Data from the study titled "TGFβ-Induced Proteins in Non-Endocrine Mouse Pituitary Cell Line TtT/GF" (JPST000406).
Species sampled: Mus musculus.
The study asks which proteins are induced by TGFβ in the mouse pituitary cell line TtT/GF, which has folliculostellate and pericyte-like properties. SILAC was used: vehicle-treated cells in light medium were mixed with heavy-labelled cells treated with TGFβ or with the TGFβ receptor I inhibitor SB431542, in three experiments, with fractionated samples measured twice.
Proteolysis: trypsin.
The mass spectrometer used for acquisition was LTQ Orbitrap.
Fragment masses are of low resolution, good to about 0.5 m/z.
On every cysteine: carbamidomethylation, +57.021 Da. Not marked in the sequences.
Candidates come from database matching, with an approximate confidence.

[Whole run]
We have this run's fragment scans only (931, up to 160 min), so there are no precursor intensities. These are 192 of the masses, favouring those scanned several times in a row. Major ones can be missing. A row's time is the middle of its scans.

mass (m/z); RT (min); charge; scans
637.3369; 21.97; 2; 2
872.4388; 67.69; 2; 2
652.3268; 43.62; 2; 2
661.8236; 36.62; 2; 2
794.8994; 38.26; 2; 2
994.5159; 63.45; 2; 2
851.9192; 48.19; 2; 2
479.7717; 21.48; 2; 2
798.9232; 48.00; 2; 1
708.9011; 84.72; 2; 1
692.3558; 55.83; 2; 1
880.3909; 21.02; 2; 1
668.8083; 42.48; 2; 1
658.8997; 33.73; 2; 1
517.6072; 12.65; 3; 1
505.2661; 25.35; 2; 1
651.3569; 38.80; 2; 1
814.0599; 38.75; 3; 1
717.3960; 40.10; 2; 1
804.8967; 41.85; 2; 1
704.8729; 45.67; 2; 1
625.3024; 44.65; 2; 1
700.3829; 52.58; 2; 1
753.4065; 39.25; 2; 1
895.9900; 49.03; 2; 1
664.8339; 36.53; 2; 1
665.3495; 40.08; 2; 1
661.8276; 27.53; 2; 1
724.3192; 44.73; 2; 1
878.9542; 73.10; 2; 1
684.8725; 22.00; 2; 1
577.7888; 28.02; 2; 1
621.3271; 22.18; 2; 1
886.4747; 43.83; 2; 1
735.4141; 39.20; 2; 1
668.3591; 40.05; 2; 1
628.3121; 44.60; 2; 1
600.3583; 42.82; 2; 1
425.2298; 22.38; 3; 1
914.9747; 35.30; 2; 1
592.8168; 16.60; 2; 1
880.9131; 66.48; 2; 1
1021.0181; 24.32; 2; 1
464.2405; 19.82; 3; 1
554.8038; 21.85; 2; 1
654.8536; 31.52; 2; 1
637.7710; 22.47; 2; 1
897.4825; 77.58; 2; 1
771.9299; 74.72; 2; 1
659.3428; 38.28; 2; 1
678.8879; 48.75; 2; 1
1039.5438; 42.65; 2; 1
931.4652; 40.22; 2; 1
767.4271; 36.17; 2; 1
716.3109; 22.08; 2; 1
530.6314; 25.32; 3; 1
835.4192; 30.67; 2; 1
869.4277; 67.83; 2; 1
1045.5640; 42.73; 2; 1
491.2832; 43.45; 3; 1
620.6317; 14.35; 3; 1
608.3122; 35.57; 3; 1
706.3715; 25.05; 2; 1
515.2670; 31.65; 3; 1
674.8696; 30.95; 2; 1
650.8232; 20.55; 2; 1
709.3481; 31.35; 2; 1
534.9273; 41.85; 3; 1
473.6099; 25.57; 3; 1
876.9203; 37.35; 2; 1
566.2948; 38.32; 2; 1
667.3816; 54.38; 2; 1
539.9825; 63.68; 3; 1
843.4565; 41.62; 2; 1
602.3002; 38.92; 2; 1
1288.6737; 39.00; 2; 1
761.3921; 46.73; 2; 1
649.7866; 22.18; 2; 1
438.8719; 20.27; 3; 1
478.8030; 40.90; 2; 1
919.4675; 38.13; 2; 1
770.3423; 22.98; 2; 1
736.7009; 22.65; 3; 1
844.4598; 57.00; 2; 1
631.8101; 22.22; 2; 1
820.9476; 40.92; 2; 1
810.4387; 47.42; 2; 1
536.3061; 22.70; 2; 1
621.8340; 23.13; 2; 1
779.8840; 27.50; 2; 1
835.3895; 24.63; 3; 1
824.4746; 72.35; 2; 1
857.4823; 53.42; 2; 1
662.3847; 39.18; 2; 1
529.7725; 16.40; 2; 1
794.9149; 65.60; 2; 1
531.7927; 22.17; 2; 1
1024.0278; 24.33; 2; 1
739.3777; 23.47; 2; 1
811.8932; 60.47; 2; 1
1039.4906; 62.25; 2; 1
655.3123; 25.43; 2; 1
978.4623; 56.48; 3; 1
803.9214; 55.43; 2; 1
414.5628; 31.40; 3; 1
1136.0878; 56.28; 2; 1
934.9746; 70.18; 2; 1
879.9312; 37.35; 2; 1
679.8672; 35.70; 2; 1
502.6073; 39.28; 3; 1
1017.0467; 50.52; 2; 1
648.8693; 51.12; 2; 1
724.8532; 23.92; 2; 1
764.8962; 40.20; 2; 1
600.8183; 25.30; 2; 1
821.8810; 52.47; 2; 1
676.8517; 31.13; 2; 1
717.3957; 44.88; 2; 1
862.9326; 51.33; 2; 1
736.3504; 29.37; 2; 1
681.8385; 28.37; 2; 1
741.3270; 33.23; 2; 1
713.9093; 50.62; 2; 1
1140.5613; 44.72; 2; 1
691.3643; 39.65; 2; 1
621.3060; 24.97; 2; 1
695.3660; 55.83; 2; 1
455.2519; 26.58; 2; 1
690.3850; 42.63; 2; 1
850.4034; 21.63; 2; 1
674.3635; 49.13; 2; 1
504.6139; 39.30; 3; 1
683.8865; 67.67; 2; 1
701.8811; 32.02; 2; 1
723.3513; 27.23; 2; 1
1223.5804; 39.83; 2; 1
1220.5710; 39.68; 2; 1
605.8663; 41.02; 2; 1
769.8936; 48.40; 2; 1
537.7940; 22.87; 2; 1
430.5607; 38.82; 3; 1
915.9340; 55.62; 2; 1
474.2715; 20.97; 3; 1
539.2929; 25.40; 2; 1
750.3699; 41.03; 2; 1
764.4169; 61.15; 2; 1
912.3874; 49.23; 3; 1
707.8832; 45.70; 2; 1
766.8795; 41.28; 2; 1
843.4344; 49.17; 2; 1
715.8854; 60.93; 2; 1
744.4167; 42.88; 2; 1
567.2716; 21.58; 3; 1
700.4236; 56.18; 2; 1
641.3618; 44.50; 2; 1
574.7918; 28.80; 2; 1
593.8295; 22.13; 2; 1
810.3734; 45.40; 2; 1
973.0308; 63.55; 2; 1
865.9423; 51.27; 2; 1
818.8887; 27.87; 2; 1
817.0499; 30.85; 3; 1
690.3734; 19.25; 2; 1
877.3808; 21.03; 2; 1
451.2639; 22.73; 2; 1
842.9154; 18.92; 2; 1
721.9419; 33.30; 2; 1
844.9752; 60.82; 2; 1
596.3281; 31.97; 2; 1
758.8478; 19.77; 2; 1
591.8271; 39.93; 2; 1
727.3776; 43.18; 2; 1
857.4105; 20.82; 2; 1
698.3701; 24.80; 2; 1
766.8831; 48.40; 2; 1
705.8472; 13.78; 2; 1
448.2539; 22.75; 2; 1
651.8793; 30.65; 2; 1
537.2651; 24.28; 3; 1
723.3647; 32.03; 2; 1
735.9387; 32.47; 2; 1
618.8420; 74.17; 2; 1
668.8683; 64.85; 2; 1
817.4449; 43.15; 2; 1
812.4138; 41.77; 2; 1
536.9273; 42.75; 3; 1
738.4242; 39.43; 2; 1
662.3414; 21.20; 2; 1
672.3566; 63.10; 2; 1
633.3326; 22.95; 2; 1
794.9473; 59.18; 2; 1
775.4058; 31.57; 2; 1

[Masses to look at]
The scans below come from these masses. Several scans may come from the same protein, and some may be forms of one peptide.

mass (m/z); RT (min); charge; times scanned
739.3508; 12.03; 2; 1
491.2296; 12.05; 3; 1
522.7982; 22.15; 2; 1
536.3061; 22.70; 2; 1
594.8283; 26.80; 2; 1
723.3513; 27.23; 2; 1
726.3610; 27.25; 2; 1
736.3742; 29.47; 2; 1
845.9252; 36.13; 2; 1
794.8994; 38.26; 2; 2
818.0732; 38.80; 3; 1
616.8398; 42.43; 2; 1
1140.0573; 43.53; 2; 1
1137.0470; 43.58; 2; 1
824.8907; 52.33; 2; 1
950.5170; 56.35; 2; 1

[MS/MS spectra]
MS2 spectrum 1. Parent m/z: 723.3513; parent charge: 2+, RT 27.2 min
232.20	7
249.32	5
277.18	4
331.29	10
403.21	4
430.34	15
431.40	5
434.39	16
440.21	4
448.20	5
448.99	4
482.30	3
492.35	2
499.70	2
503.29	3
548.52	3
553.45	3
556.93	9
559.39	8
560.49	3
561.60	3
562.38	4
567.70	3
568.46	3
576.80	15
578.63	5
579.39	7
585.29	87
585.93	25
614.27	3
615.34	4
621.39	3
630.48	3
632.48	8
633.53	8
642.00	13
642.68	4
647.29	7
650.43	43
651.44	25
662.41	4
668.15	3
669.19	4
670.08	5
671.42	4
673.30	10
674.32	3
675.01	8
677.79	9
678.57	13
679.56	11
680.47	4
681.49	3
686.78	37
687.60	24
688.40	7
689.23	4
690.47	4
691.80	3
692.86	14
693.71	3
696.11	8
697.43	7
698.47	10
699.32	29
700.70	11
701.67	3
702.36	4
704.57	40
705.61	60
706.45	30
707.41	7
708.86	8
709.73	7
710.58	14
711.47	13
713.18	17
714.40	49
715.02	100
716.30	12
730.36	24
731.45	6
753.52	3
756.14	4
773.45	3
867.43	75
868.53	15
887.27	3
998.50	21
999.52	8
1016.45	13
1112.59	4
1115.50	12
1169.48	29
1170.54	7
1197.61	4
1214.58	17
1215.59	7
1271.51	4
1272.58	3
Annotated peaks:
- 232.20: y2
- 331.29: y3
- 430.34: y4
- 559.39: y5
- 673.30: y6
- 730.36: y7
- 867.43: y8
- 434.39: y8^2+
- 998.50: y9
- 1112.59: y10
- 556.93: y10^2+
- 1169.48: y11
- 585.29: y11^2+
- 642.00: y12^2+
- 277.18: b2
- 448.20: b4
- 579.39: b5
- 716.30: b6
- 773.45: b7
- 1016.45: b9
- 1115.50: b10
- 1214.58: b11
- 1271.51: b12
- 562.38: b5-NH3
- 699.32: b6-NH3
- 1197.61: b11-NH3
- 714.40: precursor-H2O^2+
- 431.40: y4 iso1
- 560.49: y5 iso1
- 674.32: y6 iso1
- 731.45: y7 iso1
- 868.53: y8 iso1
- 1170.54: y11 iso1
- 1215.59: b11 iso1
- 1272.58: b12 iso1
Shortlist:
1) YIGNMHGNEVVGR (confidence 0.99)

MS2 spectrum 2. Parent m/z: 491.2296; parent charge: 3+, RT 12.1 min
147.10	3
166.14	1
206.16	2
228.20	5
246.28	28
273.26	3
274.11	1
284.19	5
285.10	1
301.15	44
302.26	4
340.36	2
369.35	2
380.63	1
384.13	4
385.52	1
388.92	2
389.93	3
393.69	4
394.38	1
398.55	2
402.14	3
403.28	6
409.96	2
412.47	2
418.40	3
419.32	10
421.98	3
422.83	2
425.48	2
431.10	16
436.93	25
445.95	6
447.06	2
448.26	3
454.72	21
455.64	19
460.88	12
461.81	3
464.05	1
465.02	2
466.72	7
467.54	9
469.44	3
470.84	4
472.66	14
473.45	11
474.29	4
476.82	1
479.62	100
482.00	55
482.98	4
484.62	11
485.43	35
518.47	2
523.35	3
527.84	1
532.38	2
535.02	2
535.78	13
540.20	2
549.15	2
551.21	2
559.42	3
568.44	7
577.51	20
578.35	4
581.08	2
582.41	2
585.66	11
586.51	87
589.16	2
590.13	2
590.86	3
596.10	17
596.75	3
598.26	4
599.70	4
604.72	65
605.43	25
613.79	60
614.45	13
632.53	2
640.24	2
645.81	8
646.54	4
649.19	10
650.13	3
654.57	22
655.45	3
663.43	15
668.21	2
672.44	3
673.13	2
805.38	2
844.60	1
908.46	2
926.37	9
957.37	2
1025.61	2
Annotated peaks:
- 147.10: y1
- 246.28: y2
- 649.19: y5
- 393.69: y6^2+
- 479.62: y8^2+
- 535.78: y9^2+
- 586.51: y10^2+
- 301.15: b2
- 402.14: b3
- 469.44: b8^2+
- 613.79: b10^2+
- 663.43: b11^2+
- 228.20: y2-H2O
- 577.51: y10-H2O^2+
- 384.13: b3-H2O
- 604.72: b10-H2O^2+
- 654.57: b11-H2O^2+ or y11^2+
- 485.43: precursor-H2O^3+
- 650.13: y5 iso1
Shortlist:
1) YHTINGHNCEVK (confidence 0.99)

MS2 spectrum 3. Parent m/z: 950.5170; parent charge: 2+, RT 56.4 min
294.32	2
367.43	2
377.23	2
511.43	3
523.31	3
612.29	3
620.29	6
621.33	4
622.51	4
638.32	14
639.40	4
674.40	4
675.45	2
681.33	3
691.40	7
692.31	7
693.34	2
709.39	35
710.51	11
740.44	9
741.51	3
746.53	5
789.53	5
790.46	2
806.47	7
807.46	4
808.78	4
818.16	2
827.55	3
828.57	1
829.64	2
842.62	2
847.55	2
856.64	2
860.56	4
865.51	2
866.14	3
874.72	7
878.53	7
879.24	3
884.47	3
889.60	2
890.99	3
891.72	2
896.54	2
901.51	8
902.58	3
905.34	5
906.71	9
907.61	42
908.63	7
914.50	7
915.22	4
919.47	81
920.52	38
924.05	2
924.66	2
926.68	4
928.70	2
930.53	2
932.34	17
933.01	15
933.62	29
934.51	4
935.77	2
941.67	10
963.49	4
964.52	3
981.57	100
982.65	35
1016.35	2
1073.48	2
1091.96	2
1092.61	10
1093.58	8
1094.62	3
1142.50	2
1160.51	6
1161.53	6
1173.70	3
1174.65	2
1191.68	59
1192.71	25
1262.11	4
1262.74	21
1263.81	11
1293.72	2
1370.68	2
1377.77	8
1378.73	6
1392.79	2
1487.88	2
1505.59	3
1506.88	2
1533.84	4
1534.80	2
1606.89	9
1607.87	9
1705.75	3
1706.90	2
Annotated peaks:
- 740.44: y6
- 827.55: y7
- 884.47: y8
- 981.57: y9
- 1191.68: y11
- 1262.74: y12
- 1377.77: y13
- 1606.89: y15
- 523.31: b5
- 638.32: b6
- 709.39: b7
- 806.47: b8
- 919.47: b9
- 1073.48: b11
- 1160.51: b12
- 1370.68: b14
- 1533.84: b15
- 963.49: y9-H2O
- 1173.70: y11-H2O
- 377.23: b4-H2O
- 620.29: b6-H2O
- 691.40: b7-H2O
- 901.51: b9-H2O
- 1142.50: b12-H2O
- 681.33: a7
- 941.67: precursor-H2O^2+
- 639.40: b6 iso1
- 710.51: b7 iso1
- 741.51: y6 iso1
- 807.46: b8 iso1
- 828.57: y7 iso1
- 920.52: b9 iso1
- 982.65: y9 iso1
- 1161.53: b12 iso1
- 1192.71: y11 iso1
- 1263.81: y12 iso1
- 1378.73: y13 iso1
- 1534.80: b15 iso1
- 1607.87: y15 iso1
Shortlist:
1) GHVTQDAPIPGSPLYTIK(+6) (confidence 0.99)

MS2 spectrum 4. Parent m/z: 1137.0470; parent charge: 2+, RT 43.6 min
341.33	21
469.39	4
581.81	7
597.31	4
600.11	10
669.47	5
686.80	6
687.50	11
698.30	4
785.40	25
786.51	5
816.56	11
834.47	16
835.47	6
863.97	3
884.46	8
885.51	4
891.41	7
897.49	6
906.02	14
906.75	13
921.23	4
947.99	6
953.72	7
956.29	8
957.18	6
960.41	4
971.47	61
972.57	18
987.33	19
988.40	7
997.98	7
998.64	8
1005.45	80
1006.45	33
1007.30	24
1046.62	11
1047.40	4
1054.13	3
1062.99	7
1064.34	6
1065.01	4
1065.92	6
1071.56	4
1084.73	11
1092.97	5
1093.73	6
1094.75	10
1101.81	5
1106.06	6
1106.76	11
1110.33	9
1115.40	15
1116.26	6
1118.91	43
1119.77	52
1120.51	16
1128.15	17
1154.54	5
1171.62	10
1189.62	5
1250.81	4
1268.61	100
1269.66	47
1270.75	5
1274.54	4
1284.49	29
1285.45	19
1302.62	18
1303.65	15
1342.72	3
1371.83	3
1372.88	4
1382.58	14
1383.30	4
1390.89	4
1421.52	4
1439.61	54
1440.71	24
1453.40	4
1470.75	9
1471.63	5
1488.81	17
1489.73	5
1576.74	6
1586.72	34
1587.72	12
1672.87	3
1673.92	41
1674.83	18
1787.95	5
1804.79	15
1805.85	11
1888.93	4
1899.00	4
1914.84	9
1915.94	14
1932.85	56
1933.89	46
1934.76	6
Annotated peaks:
- 341.33: y3
- 469.39: y4
- 597.31: y5
- 698.30: y6
- 785.40: y7
- 884.46: y8
- 971.47: y9
- 1084.73: y10
- 1171.62: y11
- 1268.61: y12
- 1382.58: y13
- 1439.61: y14
- 1586.72: y15
- 1673.92: y16
- 906.02: y17^2+
- 1071.56: y20^2+
- 600.11: b5
- 687.50: b6
- 834.47: b7
- 891.41: b8
- 1005.45: b9
- 1189.62: b11
- 1302.62: b12
- 1488.81: b14
- 1804.79: b17
- 1932.85: b18
- 1154.54: y11-NH3
- 1250.81: y12-H2O
- 987.33: b9-H2O
- 1284.49: b12-H2O
- 1470.75: b14-H2O
- 1914.84: b18-H2O
- 1915.94: b18-NH3
- 1274.54: a12
- 1128.15: precursor-H2O^2+
- 786.51: y7 iso1
- 835.47: b7 iso1
- 885.51: y8 iso1
- 972.57: y9 iso1
- 1006.45: b9 iso1
- 1269.66: y12 iso1
- 1285.45: b12-H2O iso1
- 1303.65: b12 iso1
- 1440.71: y14 iso1
- 1489.73: b14 iso1
- 1587.72: y15 iso1
- 1674.83: y16 iso1
- 1805.85: b17 iso1
- 1933.89: b18 iso1
Shortlist:
1) METTHSFGNPSISVSTQQPPK (confidence 0.99)

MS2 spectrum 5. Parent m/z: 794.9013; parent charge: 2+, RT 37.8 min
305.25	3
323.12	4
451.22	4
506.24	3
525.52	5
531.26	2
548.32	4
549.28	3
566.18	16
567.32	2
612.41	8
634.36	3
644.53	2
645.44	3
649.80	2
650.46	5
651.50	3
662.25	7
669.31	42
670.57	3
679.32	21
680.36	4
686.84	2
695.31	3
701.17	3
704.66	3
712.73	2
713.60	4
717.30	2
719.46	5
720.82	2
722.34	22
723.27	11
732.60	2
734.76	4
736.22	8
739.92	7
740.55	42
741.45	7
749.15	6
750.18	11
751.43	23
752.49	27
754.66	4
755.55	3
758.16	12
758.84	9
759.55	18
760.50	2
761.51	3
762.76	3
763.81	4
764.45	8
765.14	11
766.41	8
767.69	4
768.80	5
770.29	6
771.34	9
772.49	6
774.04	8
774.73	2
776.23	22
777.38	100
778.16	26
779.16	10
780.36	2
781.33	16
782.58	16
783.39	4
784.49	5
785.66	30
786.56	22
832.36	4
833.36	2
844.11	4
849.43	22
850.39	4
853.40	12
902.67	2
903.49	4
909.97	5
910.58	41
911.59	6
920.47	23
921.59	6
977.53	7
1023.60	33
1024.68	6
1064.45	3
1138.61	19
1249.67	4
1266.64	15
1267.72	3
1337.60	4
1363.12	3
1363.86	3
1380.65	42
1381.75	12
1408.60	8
Annotated peaks:
- 612.41: y5
- 669.31: y6
- 740.55: y7
- 853.40: y8
- 910.58: y9
- 1023.60: y10
- 1138.61: y11
- 1266.64: y12
- 1380.65: y13
- 759.55: y14^2+
- 323.12: b3
- 451.22: b4
- 566.18: b5
- 679.32: b6
- 849.43: b8
- 920.47: b9
- 977.53: b10
- 1064.45: b11
- 1337.60: b13
- 1408.60: b14
- 722.34: y7-H2O
- 1249.67: y12-NH3
- 548.32: b5-H2O
- 662.25: b6-NH3
- 832.36: b8-NH3
- 903.49: b9-NH3
- 785.66: precursor-H2O^2+
- 567.32: b5 iso1
- 680.36: b6 iso1
- 723.27: y7-H2O iso1
- 741.45: y7 iso1
- 833.36: b8-NH3 iso1
- 850.39: b8 iso1
- 911.59: y9 iso1
- 921.59: b9 iso1
- 1024.68: y10 iso1
- 1267.72: y12 iso1
- 1381.75: y13 iso1
Shortlist:
1) AHNQDLGLAGSCLAR(+6) (confidence 0.99)

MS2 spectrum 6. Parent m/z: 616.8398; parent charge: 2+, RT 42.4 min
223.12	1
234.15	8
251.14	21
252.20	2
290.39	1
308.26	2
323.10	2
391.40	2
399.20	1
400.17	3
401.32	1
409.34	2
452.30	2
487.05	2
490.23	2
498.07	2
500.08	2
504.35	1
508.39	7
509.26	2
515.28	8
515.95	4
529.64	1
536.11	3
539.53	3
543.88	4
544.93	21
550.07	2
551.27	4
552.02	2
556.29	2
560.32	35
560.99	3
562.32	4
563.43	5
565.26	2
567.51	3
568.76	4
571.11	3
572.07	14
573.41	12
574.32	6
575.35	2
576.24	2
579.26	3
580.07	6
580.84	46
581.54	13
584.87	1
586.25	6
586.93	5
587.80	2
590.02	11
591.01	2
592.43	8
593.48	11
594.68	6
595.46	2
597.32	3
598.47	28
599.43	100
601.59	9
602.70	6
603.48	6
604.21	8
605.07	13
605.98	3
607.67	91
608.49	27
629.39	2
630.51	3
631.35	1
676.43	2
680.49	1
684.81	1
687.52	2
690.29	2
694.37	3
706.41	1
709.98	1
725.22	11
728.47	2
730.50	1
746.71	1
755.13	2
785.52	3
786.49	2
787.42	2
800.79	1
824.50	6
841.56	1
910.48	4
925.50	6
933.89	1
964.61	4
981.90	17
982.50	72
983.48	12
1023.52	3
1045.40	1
Annotated peaks:
- 323.10: y3
- 452.30: y4
- 824.50: y7
- 925.50: y8
- 982.50: y9
- 560.32: y10^2+
- 251.14: b2
- 308.26: b3
- 508.39: b5
- 694.37: b6
- 910.48: b8
- 1023.52: b9
- 234.15: b2-NH3
- 490.23: b5-H2O
- 607.67: precursor-H2O^2+
- 509.26: b5 iso1
- 983.48: y9 iso1
Shortlist:
1) IHGTVWSEIGK(+6) (confidence 0.99)

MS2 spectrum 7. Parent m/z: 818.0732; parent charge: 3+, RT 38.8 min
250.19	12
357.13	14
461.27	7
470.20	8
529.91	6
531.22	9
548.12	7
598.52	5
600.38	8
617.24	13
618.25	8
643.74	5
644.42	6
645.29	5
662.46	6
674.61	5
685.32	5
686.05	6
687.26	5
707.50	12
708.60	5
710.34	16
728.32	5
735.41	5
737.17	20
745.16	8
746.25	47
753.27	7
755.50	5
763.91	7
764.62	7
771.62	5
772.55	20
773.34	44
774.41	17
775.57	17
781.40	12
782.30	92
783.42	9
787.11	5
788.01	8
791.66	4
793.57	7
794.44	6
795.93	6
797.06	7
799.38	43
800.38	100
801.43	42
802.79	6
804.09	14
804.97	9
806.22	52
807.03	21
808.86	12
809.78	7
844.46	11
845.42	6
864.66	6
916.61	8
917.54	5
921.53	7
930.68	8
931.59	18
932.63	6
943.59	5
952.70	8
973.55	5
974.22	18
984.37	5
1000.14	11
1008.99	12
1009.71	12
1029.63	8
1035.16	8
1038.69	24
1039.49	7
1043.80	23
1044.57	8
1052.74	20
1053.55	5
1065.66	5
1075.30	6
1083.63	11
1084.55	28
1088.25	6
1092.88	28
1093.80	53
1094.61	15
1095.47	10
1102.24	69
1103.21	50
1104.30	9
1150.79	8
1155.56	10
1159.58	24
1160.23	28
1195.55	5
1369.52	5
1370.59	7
Annotated peaks:
- 250.19: y2
- 707.50: y7
- 844.46: y8
- 931.59: y9
- 1195.55: y11
- 598.52: y11^2+
- 685.32: y13^2+
- 930.68: y18^2+
- 974.22: y19^2+
- 1038.69: y20^2+
- 1159.58: y22^2+
- 773.34: y22^3+
- 753.27: b6
- 984.37: b9
- 1083.63: b10
- 952.70: b18^2+
- 1008.99: b19^2+
- 1052.74: b20^2+
- 1102.24: b21^2+
- 1029.63: y20-H2O^2+
- 1000.14: b19-H2O^2+
- 708.60: y7 iso1
- 845.42: y8 iso1
- 932.63: y9 iso1
Shortlist:
1) K(+6)LEESCSGSVSSTYSHSALSVPK(+6) (confidence 0.99)

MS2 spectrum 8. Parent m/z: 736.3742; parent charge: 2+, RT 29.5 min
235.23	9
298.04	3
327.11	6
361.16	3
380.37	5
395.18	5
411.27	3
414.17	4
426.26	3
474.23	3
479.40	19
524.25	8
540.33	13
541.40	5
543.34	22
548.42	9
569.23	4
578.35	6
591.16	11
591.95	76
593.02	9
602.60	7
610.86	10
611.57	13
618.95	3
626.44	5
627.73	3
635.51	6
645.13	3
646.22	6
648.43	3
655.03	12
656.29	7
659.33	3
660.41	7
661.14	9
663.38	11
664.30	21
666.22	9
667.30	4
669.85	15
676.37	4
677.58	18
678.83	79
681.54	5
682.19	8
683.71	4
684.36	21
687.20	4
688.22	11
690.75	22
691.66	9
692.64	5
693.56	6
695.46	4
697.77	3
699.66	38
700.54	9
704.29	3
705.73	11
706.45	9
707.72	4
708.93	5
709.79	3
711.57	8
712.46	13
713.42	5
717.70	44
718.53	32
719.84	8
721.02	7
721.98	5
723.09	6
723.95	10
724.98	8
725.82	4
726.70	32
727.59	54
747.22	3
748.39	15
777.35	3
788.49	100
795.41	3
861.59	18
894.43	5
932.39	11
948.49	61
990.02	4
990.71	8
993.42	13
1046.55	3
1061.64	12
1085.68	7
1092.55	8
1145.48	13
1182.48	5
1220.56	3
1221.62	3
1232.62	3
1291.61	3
Annotated peaks:
- 380.37: y3
- 479.40: y4
- 578.35: y5
- 788.49: y7
- 948.49: y8
- 1085.68: y9
- 543.34: y9^2+
- 591.95: y10^2+
- 678.83: y12^2+
- 524.25: b5
- 684.36: b6
- 894.43: b8
- 993.42: b9
- 1092.55: b10
- 1220.56: b11
- 610.86: b11^2+
- 1291.61: b12
- 235.23: y2-NH3
- 669.85: y12-H2O^2+
- 666.22: b6-H2O
- 727.59: precursor-H2O^2+
- 667.30: b6-H2O iso1
Shortlist:
1) DSSPHCPLVVQAR(+6) (confidence 0.99)

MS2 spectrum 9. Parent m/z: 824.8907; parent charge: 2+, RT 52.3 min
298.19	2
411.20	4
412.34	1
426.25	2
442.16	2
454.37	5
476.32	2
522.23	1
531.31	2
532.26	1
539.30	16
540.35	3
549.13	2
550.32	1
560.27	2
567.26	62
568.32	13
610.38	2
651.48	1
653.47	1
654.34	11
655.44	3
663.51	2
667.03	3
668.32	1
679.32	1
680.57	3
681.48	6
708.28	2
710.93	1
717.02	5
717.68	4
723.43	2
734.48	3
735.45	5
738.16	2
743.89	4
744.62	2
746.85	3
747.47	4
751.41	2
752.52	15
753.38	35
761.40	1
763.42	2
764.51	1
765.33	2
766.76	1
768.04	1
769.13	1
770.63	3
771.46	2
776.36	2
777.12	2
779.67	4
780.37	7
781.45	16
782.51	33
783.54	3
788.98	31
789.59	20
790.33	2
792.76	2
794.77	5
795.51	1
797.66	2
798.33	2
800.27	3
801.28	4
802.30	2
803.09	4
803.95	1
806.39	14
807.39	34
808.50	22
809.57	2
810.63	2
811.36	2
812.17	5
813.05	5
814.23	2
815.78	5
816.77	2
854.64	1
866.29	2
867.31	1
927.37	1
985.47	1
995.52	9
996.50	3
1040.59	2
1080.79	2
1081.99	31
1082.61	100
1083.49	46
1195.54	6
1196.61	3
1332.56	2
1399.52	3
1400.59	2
Annotated peaks:
- 654.34: y5
- 1082.61: y9
- 1195.54: y10
- 1332.56: y11
- 667.03: y11^2+
- 746.85: y12^2+
- 454.37: b4
- 567.26: b5
- 866.29: b8
- 995.52: b9
- 1399.52: b12
- 426.25: a4
- 539.30: a5 or y4-H2O
- 568.32: b5 iso1
- 655.44: y5 iso1
- 867.31: b8 iso1
- 996.50: b9 iso1
- 1083.49: y9 iso1
- 1196.61: y10 iso1
- 1400.59: b12 iso1
Shortlist:
1) GVCHIPMAEPFCPK(+6) (confidence 0.99)

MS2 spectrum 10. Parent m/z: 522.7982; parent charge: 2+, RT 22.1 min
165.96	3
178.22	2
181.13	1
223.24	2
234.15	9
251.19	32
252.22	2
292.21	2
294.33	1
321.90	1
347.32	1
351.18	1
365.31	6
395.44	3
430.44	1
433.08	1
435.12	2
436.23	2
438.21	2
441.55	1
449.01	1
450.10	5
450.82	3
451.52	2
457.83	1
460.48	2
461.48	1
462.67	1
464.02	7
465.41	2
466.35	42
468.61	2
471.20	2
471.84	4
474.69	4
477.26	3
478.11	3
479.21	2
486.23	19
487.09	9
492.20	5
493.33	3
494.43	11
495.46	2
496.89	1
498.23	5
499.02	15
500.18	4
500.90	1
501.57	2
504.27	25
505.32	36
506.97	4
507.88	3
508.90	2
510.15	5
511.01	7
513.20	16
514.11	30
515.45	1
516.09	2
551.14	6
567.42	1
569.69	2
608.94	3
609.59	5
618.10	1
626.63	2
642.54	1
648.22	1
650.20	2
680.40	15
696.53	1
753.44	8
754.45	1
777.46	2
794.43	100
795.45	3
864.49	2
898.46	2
Annotated peaks:
- 395.44: y3
- 494.43: y4
- 680.40: y6
- 794.43: y7
- 466.35: y8^2+
- 251.19: b2
- 365.31: b3
- 436.23: b4
- 551.14: b5
- 477.26: y4-NH3
- 777.46: y7-NH3
- 234.15: b2-NH3
- 223.24: a2
- 514.11: precursor-H2O^2+
- 495.46: y4 iso1
- 795.45: y7 iso1
Shortlist:
1) IHNADVTLR(+6) (confidence 0.99)

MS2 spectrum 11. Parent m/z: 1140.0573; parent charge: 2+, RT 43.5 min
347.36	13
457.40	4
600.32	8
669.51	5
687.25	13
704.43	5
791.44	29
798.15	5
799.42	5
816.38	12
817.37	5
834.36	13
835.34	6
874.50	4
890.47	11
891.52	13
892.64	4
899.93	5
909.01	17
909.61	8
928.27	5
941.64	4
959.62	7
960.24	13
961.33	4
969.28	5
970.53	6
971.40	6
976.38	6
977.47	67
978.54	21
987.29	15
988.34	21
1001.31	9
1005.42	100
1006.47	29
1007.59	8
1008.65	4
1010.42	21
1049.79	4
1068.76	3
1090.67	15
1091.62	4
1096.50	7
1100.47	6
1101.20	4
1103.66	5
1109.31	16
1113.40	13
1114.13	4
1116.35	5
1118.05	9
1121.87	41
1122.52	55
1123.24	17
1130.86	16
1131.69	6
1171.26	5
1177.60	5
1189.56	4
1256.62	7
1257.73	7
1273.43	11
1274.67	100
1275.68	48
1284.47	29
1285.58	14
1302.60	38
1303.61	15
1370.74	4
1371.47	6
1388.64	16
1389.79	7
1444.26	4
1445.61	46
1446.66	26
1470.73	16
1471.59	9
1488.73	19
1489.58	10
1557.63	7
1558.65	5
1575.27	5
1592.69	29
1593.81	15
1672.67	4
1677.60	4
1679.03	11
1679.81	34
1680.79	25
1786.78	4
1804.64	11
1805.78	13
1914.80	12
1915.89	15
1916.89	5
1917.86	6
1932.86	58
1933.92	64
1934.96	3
Against scan 4, this peptide measures about 6.02 Da heavier. Recurring here: scan 4's b6, b7, b8, b9, b11, b12, b14 and b18. Moved by the same mass: scan 4's y3 to 347.36, y6 to 704.43, y7 to 791.44, y8 to 890.47, y9 to 977.47.
Annotated peaks:
- 347.36: y3
- 704.43: y6
- 791.44: y7
- 890.47: y8
- 977.47: y9
- 1090.67: y10
- 1177.60: y11
- 1274.67: y12
- 1388.64: y13
- 1445.61: y14
- 1592.69: y15
- 1679.81: y16
- 909.01: y17^2+
- 1917.86: y18
- 600.32: b5
- 687.25: b6
- 834.36: b7
- 891.52: b8
- 1005.42: b9
- 1189.56: b11
- 1302.60: b12
- 1488.73: b14
- 1932.86: b18
- 1256.62: y12-H2O
- 1257.73: y12-NH3
- 1370.74: y13-H2O
- 899.93: y17-H2O^2+
- 816.38: b7-H2O
- 987.29: b9-H2O
- 988.34: b9-NH3
- 1284.47: b12-H2O
- 1470.73: b14-H2O
- 1557.63: b15-H2O
- 1786.78: b17-H2O
- 1914.80: b18-H2O
- 1130.86: precursor-H2O^2+
- 817.37: b7-H2O iso1
- 835.34: b7 iso1
- 892.64: b8 iso1
- 978.54: y9 iso1
- 1006.47: b9 iso1
- 1091.62: y10 iso1
- 1275.68: y12 iso1
- 1285.58: b12-H2O iso1
- 1303.61: b12 iso1
- 1389.79: y13 iso1
- 1446.66: y14 iso1
- 1489.58: b14 iso1
- 1593.81: y15 iso1
- 1680.79: y16 iso1
- 1915.89: b18-H2O iso1
- 1933.92: b18 iso1
Shortlist:
1) METTHSFGNPSISVSTQQPPK(+6) (confidence 0.99)

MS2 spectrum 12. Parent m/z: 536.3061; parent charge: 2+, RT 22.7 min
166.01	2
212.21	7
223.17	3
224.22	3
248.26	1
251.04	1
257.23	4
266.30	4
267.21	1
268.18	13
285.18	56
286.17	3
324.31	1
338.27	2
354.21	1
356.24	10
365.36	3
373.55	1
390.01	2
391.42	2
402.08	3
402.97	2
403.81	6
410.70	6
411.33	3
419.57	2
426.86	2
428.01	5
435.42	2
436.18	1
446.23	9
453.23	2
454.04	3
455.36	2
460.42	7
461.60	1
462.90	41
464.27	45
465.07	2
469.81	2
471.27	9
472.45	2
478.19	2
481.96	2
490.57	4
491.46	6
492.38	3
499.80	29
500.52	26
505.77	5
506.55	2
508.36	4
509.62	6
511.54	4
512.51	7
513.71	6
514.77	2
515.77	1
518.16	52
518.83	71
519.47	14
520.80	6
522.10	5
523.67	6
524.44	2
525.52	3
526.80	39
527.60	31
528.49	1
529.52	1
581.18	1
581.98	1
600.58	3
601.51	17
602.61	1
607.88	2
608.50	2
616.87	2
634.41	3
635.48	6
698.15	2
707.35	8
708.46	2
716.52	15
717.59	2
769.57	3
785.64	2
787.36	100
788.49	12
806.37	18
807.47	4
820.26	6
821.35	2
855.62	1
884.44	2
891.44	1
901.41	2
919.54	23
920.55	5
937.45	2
Annotated peaks:
- 266.30: y2
- 365.36: y3
- 464.27: y4
- 601.51: y5
- 716.52: y6
- 787.36: y7
- 462.90: y8^2+
- 285.18: b2
- 356.24: b3
- 471.27: b4
- 707.35: b6
- 806.37: b7
- 919.54: b8
- 769.57: y7-H2O
- 268.18: b2-NH3
- 338.27: b3-H2O
- 453.23: b4-H2O
- 257.23: a2
- 472.45: b4 iso1
- 602.61: y5 iso1
- 708.46: b6 iso1
- 717.59: y6 iso1
- 788.49: y7 iso1
- 807.47: b7 iso1
- 920.55: b8 iso1
Shortlist:
1) FHADHVVLK(+6) (confidence 0.99)

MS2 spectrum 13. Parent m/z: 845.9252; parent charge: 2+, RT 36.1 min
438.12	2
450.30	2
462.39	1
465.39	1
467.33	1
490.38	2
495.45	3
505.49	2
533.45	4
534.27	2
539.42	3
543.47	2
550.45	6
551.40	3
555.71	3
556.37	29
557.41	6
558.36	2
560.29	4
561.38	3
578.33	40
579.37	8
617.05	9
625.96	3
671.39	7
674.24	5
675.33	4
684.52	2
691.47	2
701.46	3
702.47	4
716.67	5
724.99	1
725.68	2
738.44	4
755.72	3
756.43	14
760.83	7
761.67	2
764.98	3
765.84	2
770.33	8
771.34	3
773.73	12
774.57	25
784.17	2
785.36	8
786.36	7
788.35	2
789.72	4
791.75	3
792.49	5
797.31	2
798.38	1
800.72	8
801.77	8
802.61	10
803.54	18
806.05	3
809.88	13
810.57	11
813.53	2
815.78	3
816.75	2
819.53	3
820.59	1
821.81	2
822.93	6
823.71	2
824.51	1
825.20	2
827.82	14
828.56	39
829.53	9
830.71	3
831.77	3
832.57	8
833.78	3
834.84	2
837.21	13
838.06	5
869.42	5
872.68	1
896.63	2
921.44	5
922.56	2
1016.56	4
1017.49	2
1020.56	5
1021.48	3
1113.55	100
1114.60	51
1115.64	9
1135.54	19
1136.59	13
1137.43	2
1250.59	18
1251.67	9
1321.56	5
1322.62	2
Annotated peaks:
- 556.37: y4
- 671.39: y5
- 770.33: y6
- 869.42: y7
- 1016.56: y8
- 1113.55: y9
- 1250.59: y10
- 1321.56: y11
- 760.83: y13^2+
- 578.33: b6
- 921.44: b9
- 1020.56: b10
- 1135.54: b11
- 560.29: b6-H2O
- 837.21: precursor-H2O^2+
- 579.37: b6 iso1
- 771.34: y6 iso1
- 922.56: b9 iso1
- 1017.49: y8 iso1
- 1021.48: b10 iso1
- 1114.60: y9 iso1
- 1136.59: b11 iso1
- 1251.67: y10 iso1
- 1322.62: y11 iso1
Shortlist:
1) LGAQAHPFVVDCSQR(+6) (confidence 0.99)

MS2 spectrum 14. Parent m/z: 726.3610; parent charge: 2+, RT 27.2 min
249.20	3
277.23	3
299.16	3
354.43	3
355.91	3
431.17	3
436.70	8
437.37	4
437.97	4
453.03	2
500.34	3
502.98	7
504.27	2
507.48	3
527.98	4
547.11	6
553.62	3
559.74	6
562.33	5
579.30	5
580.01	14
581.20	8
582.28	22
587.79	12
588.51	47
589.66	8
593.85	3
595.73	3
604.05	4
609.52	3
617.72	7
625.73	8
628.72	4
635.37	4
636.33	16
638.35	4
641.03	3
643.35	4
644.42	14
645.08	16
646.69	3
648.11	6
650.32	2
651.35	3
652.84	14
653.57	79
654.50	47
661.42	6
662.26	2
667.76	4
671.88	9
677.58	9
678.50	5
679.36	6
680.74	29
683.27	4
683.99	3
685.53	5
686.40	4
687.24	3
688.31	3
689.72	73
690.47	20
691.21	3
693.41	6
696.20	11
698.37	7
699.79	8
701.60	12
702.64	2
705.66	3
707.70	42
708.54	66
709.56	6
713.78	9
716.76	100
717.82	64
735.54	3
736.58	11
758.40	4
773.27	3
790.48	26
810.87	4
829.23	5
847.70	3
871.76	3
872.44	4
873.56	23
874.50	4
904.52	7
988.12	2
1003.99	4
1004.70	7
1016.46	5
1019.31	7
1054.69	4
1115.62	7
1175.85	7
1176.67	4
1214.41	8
Against scan 1, the neutral mass is about 6.02 Da heavier. Recurring here: scan 1's b2, b5, b9 and b10. Shifted by that mass, divided by the ion's charge: that scan's y7 to 736.58, y8 to 873.56, y9 to 1004.70, y11^2+ to 588.51, y12^2+ to 645.08.
Annotated peaks:
- 736.58: y7
- 873.56: y8
- 1004.70: y9
- 588.51: y11^2+
- 645.08: y12^2+
- 277.23: b2
- 579.30: b5
- 1016.46: b9
- 1115.62: b10
- 661.42: y6-H2O
- 562.33: b5-NH3
- 698.37: b6-H2O
- 249.20: a2
- 662.26: y6-H2O iso1
- 874.50: y8 iso1
Shortlist:
1) YIGNMHGNEVVGR(+6) (confidence 0.99)

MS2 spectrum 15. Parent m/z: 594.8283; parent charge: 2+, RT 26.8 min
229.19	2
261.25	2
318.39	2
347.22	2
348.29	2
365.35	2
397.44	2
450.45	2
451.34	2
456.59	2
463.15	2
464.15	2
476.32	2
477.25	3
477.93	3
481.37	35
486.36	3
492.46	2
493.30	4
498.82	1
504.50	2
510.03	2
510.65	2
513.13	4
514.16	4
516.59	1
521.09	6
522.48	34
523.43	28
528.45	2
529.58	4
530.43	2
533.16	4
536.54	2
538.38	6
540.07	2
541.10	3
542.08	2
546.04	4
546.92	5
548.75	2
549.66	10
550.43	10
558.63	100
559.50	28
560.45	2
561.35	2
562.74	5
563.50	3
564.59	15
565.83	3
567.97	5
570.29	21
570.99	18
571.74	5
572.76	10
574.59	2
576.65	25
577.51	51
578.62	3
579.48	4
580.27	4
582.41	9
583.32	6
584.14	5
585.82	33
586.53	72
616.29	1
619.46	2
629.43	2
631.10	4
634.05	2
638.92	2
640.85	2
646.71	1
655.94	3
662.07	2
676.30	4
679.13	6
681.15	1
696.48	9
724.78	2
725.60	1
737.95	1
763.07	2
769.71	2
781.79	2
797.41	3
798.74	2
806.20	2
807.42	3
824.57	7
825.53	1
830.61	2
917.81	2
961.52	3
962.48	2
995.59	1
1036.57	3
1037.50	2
Annotated peaks:
- 696.48: y6
- 824.57: y7
- 961.52: y8
- 481.37: y8^2+
- 365.35: b3
- 550.43: b5
- 1036.57: b9
- 348.29: b3-NH3
- 585.82: precursor-H2O^2+
- 825.53: y7 iso1
- 962.48: y8 iso1
- 1037.50: b9 iso1
Shortlist:
1) LNHQGELMLK(+6) (confidence 0.99)

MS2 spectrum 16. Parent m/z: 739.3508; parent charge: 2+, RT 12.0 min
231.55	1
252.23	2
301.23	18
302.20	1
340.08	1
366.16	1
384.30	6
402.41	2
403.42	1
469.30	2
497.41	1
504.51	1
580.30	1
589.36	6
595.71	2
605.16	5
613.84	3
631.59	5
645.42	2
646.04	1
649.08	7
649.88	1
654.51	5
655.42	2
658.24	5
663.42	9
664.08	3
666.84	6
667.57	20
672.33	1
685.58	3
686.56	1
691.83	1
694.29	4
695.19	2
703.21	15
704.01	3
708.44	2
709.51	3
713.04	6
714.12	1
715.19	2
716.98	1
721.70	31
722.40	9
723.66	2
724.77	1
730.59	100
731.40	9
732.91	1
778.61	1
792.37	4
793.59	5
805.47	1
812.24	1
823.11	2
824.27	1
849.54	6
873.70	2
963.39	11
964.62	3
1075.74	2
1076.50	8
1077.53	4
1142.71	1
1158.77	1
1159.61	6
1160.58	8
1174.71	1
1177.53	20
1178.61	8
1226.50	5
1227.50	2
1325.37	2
Compared with scan 2, the neutral mass is about 6.02 Da heavier. Shared peaks include that scan's b2, b10^2+ and b11^2+. Shifted by that mass, divided by the ion's charge: that scan's y10^2+ to 589.36.
Annotated peaks:
- 792.37: y6
- 963.39: y8
- 1076.50: y9
- 1177.53: y10
- 589.36: y10^2+
- 301.23: b2
- 1226.50: b10
- 613.84: b10^2+
- 663.42: b11^2+
- 1159.61: y10-H2O
- 1160.58: y10-NH3
- 730.59: precursor-H2O^2+
- 1077.53: y9 iso1
- 1178.61: y10 iso1
- 1227.50: b10 iso1
Shortlist:
1) YHTINGHNCEVK(+6) (confidence 0.99)

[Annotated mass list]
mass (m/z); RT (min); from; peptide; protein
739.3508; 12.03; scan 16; YHTINGHNCEVK(+6); Hnrnpa3
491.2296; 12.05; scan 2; YHTINGHNCEVK; Hnrnpa3
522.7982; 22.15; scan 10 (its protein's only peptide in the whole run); IHNADVTLR(+6); Drg1 (rests on one peptide)
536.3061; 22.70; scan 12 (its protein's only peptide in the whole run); FHADHVVLK(+6); Ctnnal1 (rests on one peptide)
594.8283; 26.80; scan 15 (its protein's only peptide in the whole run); LNHQGELMLK(+6); Macf1 (rests on one peptide)
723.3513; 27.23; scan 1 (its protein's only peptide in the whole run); YIGNMHGNEVVGR; Cpd (rests on one peptide)
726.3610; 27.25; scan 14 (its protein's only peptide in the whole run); YIGNMHGNEVVGR(+6); Cpd (rests on one peptide)
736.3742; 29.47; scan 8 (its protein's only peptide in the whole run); DSSPHCPLVVQAR(+6); Adamtsl4 (rests on one peptide)
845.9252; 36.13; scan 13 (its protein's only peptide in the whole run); LGAQAHPFVVDCSQR(+6); Hsd17b11 (rests on one peptide)
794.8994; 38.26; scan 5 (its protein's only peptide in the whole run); AHNQDLGLAGSCLAR(+6); Col4a2 (rests on one peptide)
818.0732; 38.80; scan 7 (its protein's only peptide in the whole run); K(+6)LEESCSGSVSSTYSHSALSVPK(+6); Atrx (rests on one peptide)
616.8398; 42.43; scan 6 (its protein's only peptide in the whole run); IHGTVWSEIGK(+6); Cyp20a1 (rests on one peptide)
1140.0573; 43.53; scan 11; METTHSFGNPSISVSTQQPPK(+6); Lpp
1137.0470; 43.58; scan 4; METTHSFGNPSISVSTQQPPK; Lpp
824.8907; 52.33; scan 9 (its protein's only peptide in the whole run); GVCHIPMAEPFCPK(+6); Mtap (rests on one peptide)
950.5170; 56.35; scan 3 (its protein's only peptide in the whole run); GHVTQDAPIPGSPLYTIK(+6); Eftud2 (rests on one peptide)